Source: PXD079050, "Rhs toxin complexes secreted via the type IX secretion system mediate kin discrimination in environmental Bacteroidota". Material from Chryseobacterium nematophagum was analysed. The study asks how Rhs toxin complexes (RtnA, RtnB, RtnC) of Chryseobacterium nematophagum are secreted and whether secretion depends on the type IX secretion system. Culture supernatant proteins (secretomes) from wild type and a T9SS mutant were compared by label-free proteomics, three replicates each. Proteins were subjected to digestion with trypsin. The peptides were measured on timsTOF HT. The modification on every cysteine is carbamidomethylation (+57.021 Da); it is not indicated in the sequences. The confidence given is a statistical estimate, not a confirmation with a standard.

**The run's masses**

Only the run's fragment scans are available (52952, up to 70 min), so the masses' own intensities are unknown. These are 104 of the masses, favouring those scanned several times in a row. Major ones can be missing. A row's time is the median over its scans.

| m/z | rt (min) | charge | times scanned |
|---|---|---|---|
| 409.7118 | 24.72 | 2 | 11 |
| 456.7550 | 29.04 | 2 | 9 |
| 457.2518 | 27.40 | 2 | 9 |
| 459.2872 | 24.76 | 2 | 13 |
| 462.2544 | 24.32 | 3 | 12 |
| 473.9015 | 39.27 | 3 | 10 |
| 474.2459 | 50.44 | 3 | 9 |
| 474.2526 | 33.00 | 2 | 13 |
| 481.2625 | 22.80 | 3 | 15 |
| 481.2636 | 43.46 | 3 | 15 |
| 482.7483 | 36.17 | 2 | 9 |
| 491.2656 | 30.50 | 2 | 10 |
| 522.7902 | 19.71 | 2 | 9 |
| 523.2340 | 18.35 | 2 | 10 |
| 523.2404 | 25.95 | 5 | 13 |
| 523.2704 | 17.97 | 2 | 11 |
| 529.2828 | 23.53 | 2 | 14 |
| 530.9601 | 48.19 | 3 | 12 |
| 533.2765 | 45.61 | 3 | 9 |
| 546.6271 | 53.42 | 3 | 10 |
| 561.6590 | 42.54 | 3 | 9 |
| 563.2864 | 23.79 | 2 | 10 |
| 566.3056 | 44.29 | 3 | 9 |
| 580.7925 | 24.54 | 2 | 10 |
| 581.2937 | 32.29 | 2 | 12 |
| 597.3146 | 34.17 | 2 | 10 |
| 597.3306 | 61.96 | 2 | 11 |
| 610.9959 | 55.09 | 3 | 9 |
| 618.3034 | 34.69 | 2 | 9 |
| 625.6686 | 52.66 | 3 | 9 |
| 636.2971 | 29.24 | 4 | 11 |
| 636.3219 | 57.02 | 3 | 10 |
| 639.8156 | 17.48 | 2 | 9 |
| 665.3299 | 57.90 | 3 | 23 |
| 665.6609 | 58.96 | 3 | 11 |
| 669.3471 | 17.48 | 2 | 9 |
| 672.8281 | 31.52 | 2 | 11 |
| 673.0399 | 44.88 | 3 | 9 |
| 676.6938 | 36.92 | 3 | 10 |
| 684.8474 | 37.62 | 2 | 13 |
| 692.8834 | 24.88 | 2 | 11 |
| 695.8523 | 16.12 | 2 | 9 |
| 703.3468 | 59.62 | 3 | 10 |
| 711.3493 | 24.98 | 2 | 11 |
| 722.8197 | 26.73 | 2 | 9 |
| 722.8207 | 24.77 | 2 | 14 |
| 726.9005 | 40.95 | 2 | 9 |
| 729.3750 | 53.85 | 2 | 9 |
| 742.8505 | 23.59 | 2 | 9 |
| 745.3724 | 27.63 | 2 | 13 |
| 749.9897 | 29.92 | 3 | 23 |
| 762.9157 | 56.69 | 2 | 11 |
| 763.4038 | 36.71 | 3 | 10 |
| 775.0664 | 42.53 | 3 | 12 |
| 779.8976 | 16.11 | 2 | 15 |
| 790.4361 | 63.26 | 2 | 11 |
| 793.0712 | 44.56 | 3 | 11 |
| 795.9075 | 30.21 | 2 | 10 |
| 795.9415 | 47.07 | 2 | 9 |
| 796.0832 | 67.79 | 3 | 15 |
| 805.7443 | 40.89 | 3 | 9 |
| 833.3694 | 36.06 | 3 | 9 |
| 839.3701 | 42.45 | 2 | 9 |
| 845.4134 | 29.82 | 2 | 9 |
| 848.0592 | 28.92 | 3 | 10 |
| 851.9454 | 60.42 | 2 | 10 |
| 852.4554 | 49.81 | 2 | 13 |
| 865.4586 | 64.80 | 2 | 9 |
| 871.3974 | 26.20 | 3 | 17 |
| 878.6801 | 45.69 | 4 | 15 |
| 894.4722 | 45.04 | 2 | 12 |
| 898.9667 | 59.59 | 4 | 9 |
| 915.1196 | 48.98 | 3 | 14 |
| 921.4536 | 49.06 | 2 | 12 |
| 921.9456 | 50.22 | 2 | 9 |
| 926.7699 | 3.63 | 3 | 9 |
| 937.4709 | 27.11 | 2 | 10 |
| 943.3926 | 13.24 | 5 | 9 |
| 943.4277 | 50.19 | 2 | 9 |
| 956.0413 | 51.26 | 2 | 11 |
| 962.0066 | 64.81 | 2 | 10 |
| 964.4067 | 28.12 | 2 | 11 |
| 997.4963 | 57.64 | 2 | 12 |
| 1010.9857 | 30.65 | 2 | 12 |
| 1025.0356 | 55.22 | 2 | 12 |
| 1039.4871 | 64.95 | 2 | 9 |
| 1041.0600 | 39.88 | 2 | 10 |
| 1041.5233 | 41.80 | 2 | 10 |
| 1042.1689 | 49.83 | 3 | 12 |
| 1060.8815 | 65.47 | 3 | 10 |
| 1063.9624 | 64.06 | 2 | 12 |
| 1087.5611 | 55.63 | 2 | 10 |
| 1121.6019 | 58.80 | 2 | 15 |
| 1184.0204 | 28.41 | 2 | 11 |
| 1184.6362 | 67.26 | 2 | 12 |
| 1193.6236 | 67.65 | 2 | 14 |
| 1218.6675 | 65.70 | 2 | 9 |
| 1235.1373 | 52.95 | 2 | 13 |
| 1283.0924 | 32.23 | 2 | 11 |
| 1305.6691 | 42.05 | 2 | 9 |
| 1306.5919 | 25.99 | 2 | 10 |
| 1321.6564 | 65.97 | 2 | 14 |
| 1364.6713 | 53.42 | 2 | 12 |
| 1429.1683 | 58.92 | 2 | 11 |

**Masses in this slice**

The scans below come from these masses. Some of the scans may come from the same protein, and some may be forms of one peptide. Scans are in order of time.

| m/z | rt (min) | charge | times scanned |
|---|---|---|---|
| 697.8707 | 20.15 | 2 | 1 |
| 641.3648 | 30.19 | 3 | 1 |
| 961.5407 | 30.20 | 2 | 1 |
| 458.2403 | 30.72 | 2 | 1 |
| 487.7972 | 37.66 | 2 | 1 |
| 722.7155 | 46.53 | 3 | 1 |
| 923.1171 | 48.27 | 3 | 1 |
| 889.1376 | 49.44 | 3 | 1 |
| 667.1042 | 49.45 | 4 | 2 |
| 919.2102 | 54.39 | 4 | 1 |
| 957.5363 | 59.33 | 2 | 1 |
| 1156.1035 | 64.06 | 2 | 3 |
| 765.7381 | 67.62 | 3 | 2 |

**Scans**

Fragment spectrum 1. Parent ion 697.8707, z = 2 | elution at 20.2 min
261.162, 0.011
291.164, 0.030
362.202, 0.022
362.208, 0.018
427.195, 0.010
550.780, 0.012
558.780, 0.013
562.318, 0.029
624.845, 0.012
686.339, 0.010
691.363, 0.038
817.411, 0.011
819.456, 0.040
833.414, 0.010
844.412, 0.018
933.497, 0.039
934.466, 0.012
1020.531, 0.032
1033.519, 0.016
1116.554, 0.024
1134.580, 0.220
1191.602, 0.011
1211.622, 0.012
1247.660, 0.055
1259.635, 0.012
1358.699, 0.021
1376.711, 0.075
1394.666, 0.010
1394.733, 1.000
First choice: FINSNKETVASGK
How sure: 99%
From: MaoC-like domain-containing protein (D1632_03455, A0A3M7LEQ7)
Fragment ions: 261.16 b2, 291.16 y3, 362.20 y4, 558.78 y11-18^2, 562.32 y6, 691.36 y7, 819.46 y8, 833.41 b7, 933.50 y9, 934.47 b8, 1020.53 y10, 1033.52 b9, 1116.55 y11-18, 1134.58 y11, 1191.60 b11, 1247.66 y12, 1394.73 p

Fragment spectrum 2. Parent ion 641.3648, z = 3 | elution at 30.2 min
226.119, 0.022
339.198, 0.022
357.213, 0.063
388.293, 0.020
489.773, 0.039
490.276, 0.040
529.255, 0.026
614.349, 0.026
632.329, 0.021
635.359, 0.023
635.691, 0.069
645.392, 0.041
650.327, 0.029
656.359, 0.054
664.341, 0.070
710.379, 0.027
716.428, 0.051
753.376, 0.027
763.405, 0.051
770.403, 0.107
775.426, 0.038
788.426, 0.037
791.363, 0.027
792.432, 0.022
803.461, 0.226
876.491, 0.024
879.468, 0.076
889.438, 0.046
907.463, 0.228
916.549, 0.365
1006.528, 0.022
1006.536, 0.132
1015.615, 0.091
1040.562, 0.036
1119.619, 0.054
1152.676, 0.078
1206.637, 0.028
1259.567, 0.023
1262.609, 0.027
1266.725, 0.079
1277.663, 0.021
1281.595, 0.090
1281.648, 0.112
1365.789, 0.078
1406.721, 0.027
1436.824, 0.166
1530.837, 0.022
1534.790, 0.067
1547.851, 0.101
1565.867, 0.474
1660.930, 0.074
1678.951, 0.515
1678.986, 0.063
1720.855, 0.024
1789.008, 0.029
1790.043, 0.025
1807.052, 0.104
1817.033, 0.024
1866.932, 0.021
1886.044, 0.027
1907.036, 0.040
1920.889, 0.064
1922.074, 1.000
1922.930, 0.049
First choice: DKIEAVNHVISAEQLKK
How sure: 99%
From: MoxR family ATPase (D1632_04220, A0A3M7LET3)
Fragment ions: 226.12 b2-18, 339.20 b3-18, 357.21 b3, 388.29 y3, 635.36 p-18^3, 635.69 p-17^3, 645.39 y5, 656.36 b6, 716.43 y6, 753.38 b7-17, 770.40 b7, 803.46 y7, 879.47 b16-18^2, 907.46 b8, 916.55 y8, 1006.53 b9, 1015.62 y9, 1119.62 b10, 1152.68 y10, 1206.64 b11, 1266.73 y11, 1365.79 y12, 1406.72 b13, 1436.82 y13, 1534.79 b14, 1547.85 y14-18, 1565.87 y14, 1660.93 y15-18, 1678.95 y15, 1790.04 y16-17, 1807.05 y16, 1922.07 p

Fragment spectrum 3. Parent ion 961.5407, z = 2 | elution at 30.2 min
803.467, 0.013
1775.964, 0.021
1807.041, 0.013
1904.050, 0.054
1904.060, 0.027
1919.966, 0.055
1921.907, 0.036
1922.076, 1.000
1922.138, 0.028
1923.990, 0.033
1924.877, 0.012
First choice: DKIEAVNHVISAEQLKK
How sure: 60%
From: MoxR family ATPase (D1632_04220, A0A3M7LET3), if the peptide is right
Fragment ions: 803.47 y7, 1775.96 b16, 1807.04 y16, 1922.08 p

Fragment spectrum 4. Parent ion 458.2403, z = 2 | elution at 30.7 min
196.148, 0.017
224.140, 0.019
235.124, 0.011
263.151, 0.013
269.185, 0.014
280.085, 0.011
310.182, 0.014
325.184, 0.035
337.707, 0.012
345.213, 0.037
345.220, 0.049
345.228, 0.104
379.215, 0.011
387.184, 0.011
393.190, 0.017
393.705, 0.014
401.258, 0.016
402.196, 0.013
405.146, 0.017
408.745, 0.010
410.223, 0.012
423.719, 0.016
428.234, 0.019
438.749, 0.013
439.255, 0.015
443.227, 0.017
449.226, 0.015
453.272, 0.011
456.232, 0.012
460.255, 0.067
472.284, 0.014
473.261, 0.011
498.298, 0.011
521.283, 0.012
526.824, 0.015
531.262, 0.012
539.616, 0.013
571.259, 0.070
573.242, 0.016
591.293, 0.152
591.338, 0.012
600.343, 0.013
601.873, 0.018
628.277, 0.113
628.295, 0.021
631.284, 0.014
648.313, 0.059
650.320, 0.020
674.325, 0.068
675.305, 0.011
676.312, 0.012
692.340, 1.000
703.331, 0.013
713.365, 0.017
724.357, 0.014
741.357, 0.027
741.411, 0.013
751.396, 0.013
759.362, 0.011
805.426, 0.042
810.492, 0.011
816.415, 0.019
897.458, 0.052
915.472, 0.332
First choice: not identified

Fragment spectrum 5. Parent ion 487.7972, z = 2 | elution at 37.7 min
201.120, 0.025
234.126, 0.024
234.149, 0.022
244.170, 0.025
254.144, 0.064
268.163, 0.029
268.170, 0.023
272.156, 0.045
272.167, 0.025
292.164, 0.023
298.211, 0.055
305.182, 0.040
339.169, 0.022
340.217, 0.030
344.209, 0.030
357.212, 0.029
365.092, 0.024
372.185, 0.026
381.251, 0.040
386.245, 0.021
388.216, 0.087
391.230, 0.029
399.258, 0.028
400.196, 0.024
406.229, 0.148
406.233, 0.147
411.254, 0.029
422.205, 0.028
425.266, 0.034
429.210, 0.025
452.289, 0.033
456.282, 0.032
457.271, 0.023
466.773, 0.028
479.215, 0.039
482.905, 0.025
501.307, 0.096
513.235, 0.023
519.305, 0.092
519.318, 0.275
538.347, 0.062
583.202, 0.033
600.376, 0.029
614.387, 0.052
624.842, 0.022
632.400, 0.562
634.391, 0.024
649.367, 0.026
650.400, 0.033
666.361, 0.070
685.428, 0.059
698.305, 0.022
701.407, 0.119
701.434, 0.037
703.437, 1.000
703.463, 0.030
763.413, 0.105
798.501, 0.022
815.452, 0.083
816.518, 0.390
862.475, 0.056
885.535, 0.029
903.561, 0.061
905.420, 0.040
First choice: ASLALLTASK
How sure: 99%
From: MoxR family ATPase (D1632_04220, A0A3M7LET3)
Fragment ions: 234.15 y2, 244.17 a3, 272.16 b3, 298.21 LAL internal, 305.18 y3, 388.22 y4-18, 399.26 ALLT internal, 406.23 y4, 456.28 b5, 501.31 y5-18, 519.32 y5, 614.39 y6-18, 632.40 y6, 685.43 y7-18, 703.44 y7, 798.50 y8-18, 816.52 y8, 885.54 y9-18, 903.56 y9

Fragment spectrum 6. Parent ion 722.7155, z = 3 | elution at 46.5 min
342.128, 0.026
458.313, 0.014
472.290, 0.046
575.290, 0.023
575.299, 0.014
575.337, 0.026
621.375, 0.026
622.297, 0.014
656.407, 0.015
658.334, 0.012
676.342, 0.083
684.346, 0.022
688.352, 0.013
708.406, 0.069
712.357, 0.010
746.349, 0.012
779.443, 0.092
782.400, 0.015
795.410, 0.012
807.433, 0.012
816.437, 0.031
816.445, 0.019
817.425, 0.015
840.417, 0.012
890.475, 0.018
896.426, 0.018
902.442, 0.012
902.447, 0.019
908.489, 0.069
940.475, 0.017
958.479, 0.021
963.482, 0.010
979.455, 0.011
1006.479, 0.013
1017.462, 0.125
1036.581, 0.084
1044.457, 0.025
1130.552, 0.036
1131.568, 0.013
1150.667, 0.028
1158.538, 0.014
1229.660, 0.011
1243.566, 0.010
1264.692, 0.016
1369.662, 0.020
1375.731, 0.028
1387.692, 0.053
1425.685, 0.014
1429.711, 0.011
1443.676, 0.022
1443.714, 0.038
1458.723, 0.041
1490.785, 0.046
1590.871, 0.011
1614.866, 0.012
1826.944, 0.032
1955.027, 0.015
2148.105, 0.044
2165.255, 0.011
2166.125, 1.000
First choice: GRDFVTPEDIKEASYAVLR
How sure: 99%
From: MoxR family ATPase (D1632_04220, A0A3M7LET3)
Fragment ions: 342.13 PED internal, 458.31 y4, 575.29 b5, 575.34 y10^2, 621.38 y5, 658.33 b6-18, 676.34 b6, 708.41 y6, 712.36 PEDIKE internal, 779.44 y7, 890.48 y8-18, 902.44 b8, 908.49 y8, 1017.46 b9, 1036.58 y9, 1130.55 b10, 1264.69 y11, 1369.66 b12-18, 1375.73 y12-18, 1387.69 b12, 1458.72 b13, 1490.79 y13, 2166.13 p

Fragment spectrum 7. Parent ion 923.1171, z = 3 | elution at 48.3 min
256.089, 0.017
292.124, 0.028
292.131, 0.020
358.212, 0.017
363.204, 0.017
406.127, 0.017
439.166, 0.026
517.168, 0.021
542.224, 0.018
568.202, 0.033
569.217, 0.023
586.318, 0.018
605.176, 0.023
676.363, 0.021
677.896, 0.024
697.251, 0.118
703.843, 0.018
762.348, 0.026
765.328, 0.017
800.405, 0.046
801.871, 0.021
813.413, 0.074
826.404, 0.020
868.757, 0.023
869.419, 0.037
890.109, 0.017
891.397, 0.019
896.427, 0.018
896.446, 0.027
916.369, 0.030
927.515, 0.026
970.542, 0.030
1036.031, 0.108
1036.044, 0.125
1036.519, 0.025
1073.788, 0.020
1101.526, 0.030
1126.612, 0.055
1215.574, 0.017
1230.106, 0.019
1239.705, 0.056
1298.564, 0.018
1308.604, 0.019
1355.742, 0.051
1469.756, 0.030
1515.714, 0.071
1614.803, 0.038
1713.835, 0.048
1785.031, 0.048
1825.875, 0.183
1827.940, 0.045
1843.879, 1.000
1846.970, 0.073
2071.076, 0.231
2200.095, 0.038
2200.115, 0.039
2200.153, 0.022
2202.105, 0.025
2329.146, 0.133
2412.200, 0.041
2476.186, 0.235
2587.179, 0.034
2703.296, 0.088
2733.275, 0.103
First choice: YQM[+15.9949]EEPFLVVATQNPIEHEGTYR
How sure: 99%
From: MoxR family ATPase (D1632_04220, A0A3M7LET3)
Fragment ions: 292.13 b2, 358.21 PFL internal, 406.13 M[+15.9949]EE internal, 439.17 b3, 568.20 b4, 697.25 b5, 762.35 y6, 868.76 y22^3, 891.40 y7, 1036.03 y18^2, 1101.53 y9, 1215.57 y10, 1515.71 y13, 1614.80 y14, 1713.84 y15, 2071.08 y18, 2200.10 y19, 2329.15 y20, 2476.19 y21, 2587.18 y22-17

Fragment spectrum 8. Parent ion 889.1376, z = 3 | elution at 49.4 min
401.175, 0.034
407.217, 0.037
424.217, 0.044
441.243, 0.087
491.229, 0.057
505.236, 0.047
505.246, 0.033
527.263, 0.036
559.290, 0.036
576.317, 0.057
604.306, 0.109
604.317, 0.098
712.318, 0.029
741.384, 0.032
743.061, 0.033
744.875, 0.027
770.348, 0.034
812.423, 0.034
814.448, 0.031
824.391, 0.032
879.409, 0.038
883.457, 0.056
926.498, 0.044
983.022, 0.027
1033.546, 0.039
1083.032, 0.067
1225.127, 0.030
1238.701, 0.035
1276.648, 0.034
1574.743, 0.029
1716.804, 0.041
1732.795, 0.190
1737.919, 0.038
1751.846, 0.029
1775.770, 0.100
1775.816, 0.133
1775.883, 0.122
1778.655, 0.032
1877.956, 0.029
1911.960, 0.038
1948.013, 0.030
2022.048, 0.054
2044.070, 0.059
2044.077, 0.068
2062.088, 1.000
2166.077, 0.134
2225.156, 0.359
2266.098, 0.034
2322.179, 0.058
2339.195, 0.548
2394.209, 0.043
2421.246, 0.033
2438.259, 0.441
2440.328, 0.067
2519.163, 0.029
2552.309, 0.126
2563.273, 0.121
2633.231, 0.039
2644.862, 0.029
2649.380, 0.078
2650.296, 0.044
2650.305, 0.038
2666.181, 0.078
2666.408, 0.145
First choice: INVNYPNLEEEILIIKNEHENK
How sure: 90%
From: MoxR family ATPase (D1632_04220, A0A3M7LET3)
Fragment ions: 424.22 b4-17, 441.24 b4, 491.23 NVNY internal, 527.26 y4, 576.32 a5, 604.31 b5, 712.32 PNLEEE internal, 770.35 y6, 883.46 p-17^3, 983.02 y16^2, 1276.65 y21^2, 1737.92 y14, 1948.01 y16-17, 2044.07 y17-18, 2062.09 y17, 2225.16 y18, 2322.18 y19-17, 2339.20 y19, 2421.25 y20-17, 2438.26 y20, 2552.31 y21

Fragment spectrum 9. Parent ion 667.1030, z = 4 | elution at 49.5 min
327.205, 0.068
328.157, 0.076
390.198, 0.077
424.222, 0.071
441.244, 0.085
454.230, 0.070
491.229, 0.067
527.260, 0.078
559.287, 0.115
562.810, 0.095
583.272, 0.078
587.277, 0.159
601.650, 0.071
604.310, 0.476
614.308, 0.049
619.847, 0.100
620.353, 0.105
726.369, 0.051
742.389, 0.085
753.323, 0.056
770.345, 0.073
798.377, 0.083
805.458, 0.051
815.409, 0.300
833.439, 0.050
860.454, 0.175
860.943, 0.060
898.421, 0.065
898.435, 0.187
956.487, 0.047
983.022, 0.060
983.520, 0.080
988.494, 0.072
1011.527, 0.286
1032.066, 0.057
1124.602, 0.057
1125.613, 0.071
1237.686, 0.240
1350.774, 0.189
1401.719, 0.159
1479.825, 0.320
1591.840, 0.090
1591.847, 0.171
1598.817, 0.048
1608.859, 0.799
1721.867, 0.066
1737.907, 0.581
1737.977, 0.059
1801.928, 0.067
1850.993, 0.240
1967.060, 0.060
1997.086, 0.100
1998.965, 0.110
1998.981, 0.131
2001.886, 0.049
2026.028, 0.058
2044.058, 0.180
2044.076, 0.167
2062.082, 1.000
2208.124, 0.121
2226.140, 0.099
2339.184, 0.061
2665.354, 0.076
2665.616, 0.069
Same neutral mass as scan 8, at another charge and at about the same time. The peaks in common include that scan's b4, b5, y4, y6, y14, y16^2, y17 and y19.
First choice: INVNYPNLEEEILIIKNEHENK
How sure: 99%
From: MoxR family ATPase (D1632_04220, A0A3M7LET3)
Fragment ions: 327.21 b3, 390.20 y3, 424.22 b4-17, 441.24 b4, 454.23 PNLE internal, 491.23 NVNY internal, 527.26 y4, 562.81 y9^2, 583.27 PNLEE internal, 587.28 b5-17, 604.31 b5, 742.39 y18^3, 753.32 y6-17, 770.35 y6, 798.38 b7-17, 815.41 b7, 860.45 y14-18^2, 860.94 y14-17^2, 898.44 y7, 983.02 y16^2, 983.52 y16^2 isotope, 1011.53 y8, 1124.60 y9, 1125.61 y9 isotope, 1237.69 y10, 1350.77 y11, 1479.83 y12, 1591.84 y13-17, 1608.86 y13, 1737.91 y14, 1850.99 y15, 2044.08 y17-18, 2062.08 y17, 2208.12 y18-17, 2339.18 y19

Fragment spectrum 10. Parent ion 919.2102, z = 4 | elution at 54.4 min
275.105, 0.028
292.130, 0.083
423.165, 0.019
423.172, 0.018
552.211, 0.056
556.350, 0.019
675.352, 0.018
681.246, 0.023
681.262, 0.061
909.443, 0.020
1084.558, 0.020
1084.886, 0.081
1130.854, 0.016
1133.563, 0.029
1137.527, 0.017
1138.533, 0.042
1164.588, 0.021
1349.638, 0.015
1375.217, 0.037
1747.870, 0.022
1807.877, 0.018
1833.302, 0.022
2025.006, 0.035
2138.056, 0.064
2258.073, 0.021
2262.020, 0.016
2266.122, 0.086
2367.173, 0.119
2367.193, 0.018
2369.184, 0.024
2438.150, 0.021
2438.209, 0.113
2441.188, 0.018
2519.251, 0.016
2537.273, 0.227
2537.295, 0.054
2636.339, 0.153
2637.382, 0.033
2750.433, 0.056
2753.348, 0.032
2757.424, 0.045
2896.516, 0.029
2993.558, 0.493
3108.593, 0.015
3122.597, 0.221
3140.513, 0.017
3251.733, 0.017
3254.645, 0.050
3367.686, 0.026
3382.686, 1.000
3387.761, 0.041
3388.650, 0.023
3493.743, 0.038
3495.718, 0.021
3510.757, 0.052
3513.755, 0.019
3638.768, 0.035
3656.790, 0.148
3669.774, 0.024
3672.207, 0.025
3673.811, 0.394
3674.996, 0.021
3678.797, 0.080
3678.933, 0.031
First choice: YQMEEPFLVVATQNPIEHEGTYRLPEAQLDR
How sure: 99%
From: MoxR family ATPase (D1632_04220, A0A3M7LET3)
Fragment ions: 275.11 b2-17, 292.13 b2, 423.17 b3, 552.21 b4, 556.35 PFLVV internal, 675.35 y17^3, 681.26 b5, 1084.56 y28^3, 1133.56 y19^2, 1137.53 b9, 1375.22 y24^2, 1747.87 b15, 2138.06 y18, 2266.12 y19, 2367.17 y20, 2438.21 y21, 2519.25 y22-18, 2537.27 y22, 2636.34 y23, 2896.52 y25, 2993.56 y26, 3122.60 y27, 3367.69 b29-17, 3382.69 y29, 3493.74 y30-17, 3510.76 y30, 3673.81 p

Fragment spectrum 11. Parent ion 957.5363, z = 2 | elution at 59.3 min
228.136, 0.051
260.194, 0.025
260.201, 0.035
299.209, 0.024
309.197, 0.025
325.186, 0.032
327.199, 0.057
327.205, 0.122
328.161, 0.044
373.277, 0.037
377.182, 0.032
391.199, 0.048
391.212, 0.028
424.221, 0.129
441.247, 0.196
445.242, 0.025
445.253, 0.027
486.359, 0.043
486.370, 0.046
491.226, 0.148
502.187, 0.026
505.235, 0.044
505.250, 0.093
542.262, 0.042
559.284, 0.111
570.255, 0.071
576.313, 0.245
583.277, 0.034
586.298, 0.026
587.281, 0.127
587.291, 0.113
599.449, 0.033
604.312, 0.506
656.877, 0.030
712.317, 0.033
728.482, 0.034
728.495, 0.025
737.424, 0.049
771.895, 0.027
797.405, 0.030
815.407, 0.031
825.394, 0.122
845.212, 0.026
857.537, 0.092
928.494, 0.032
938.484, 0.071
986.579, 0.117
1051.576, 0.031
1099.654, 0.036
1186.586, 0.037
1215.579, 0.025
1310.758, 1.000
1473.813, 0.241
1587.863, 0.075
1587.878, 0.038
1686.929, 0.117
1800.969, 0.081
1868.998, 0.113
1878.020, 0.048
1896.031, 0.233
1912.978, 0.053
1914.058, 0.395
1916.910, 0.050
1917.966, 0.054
Against scan 9, the neutral mass is about 751.32 Da lighter. Recurring here: that scan's b3, b4, b5 and b7. Moved by the same mass: that scan's y8 to 260.19 (y2 here), y9 to 373.28 (y3 here), y10 to 486.37 (y4 here), y11 to 599.45 (y5 here), y12 to 728.50 (y6 here).
First choice: INVNYPNLEEEILIIK
How sure: 99%
From: MoxR family ATPase (D1632_04220, A0A3M7LET3)
Fragment ions: 228.14 b2, 260.19 y2, 299.21 a3, 309.20 b3-18, 325.19 PNL internal, 327.21 b3, 328.16 NVN internal, 373.28 y3, 377.18 VNY internal, 424.22 b4-17, 441.25 b4, 486.37 y4, 491.23 NVNY internal, 576.31 a5, 583.28 PNLEE internal, 586.30 b5-18, 587.28 b5-17, 599.45 y5, 604.31 b5, 712.32 PNLEEE internal, 728.50 y6, 737.42 y12^2, 797.41 b7-18, 815.41 b7, 857.54 y7, 928.49 b8, 986.58 y8, 1099.65 y9, 1186.59 b10, 1310.76 y11, 1473.81 y12, 1587.86 y13, 1686.93 y14, 1800.97 y15, 1914.06 p

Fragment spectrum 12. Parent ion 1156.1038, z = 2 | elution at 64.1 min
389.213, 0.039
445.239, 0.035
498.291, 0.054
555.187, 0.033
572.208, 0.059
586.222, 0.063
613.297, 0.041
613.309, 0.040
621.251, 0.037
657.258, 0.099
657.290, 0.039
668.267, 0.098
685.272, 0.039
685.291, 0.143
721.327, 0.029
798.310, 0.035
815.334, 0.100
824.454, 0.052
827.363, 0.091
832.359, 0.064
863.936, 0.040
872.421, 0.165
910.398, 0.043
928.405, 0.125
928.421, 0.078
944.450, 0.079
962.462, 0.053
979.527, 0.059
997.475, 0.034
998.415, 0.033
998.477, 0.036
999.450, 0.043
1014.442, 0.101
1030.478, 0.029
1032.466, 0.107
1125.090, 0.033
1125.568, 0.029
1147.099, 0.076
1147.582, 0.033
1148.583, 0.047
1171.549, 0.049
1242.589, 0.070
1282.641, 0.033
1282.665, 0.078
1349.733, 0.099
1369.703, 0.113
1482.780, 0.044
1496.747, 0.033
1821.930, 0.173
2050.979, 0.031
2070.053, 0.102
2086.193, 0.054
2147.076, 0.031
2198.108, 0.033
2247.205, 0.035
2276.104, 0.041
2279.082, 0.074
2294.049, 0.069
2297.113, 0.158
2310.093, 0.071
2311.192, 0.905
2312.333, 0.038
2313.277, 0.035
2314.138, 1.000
First choice: IQFTPDLM[+15.9949]PSDILGTSVFSVK
How sure: 90%
From: MoxR family ATPase (D1632_04220, A0A3M7LET3)
Fragment ions: 389.21 b3, 824.45 y8, 944.45 b8-18, 962.46 b8, 1147.10 p-18^2, 1147.58 p-17^2, 1349.73 y13, 1496.75 y14, 1821.93 y17, 2070.05 y19, 2147.08 b20-18, 2198.11 y20, 2311.19 p

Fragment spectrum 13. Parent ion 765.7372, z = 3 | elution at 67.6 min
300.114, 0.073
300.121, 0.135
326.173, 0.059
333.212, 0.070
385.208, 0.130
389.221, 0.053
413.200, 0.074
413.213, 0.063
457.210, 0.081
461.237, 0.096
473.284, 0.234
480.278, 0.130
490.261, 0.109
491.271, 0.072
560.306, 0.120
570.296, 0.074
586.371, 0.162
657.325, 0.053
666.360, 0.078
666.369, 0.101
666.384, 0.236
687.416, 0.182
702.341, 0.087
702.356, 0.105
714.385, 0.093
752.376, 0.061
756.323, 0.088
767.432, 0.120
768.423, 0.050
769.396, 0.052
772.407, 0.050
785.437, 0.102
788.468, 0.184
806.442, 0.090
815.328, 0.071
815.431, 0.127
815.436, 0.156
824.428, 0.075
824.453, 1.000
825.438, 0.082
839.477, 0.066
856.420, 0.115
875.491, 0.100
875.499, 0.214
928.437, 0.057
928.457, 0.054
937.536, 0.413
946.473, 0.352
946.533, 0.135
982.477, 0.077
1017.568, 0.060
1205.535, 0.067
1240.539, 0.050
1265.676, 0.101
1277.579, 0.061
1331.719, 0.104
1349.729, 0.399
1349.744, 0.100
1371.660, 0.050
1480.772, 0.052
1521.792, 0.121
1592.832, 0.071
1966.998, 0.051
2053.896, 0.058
Compared with scan 12, the neutral mass is about 16.00 Da lighter. Shared peaks include that scan's b3, y8 and y13. Shifted by that mass: scan 12's b8 to 946.47, y14 to 1480.77.
First choice: IQFTPDLMPSDILGTSVFSVK
How sure: 99%
From: MoxR family ATPase (D1632_04220, A0A3M7LET3)
Fragment ions: 300.12 PSD internal, 326.17 PDL internal, 333.21 y3, 389.22 b3, 413.20 PSDI internal, 457.21 PDLM internal, 480.28 y4, 490.26 b4, 570.30 b5-17, 666.36 y13-18^2, 666.38 y6, 702.34 b6, 767.43 y7, 806.44 y8-18, 815.43 b7, 824.45 y8, 928.46 b8-18, 937.54 y9, 946.47 b8, 1331.72 y13-18, 1349.73 y13, 1480.77 y14

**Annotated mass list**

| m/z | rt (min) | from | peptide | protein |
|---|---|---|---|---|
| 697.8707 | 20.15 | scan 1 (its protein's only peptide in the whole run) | FINSNKETVASGK | MaoC-like domain-containing protein (A0A3M7LEQ7) (rests on one peptide) |
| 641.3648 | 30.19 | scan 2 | DKIEAVNHVISAEQLKK | MoxR family ATPase (A0A3M7LET3) |
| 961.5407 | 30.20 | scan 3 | DKIEAVNHVISAEQLKK (uncertain) | MoxR family ATPase (A0A3M7LET3), if the peptide is right |
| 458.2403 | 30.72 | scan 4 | not assigned | - |
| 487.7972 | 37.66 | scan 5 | ASLALLTASK | MoxR family ATPase (A0A3M7LET3) |
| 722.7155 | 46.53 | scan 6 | GRDFVTPEDIKEASYAVLR | MoxR family ATPase (A0A3M7LET3) |
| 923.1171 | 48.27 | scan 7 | YQM[+15.9949]EEPFLVVATQNPIEHEGTYR | MoxR family ATPase (A0A3M7LET3) |
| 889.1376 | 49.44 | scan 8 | INVNYPNLEEEILIIKNEHENK | MoxR family ATPase (A0A3M7LET3) |
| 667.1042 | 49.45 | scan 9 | INVNYPNLEEEILIIKNEHENK | MoxR family ATPase (A0A3M7LET3) |
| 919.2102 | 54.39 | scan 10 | YQMEEPFLVVATQNPIEHEGTYRLPEAQLDR | MoxR family ATPase (A0A3M7LET3) |
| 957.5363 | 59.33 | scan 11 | INVNYPNLEEEILIIK | MoxR family ATPase (A0A3M7LET3) |
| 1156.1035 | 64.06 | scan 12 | IQFTPDLM[+15.9949]PSDILGTSVFSVK | MoxR family ATPase (A0A3M7LET3) |
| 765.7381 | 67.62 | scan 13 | IQFTPDLMPSDILGTSVFSVK | MoxR family ATPase (A0A3M7LET3) |

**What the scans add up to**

- Scans 2, 5, 6, 7, 8, 9, 10, 11, 12 and 13: 8 peptides of MoxR family ATPase (D1632_04220, A0A3M7LET3). These scans cover residues 93-113, 161-191, 196-217, 220-236, 275-284 and 291-309 of its 340 residues. Scan 3 may belong here too.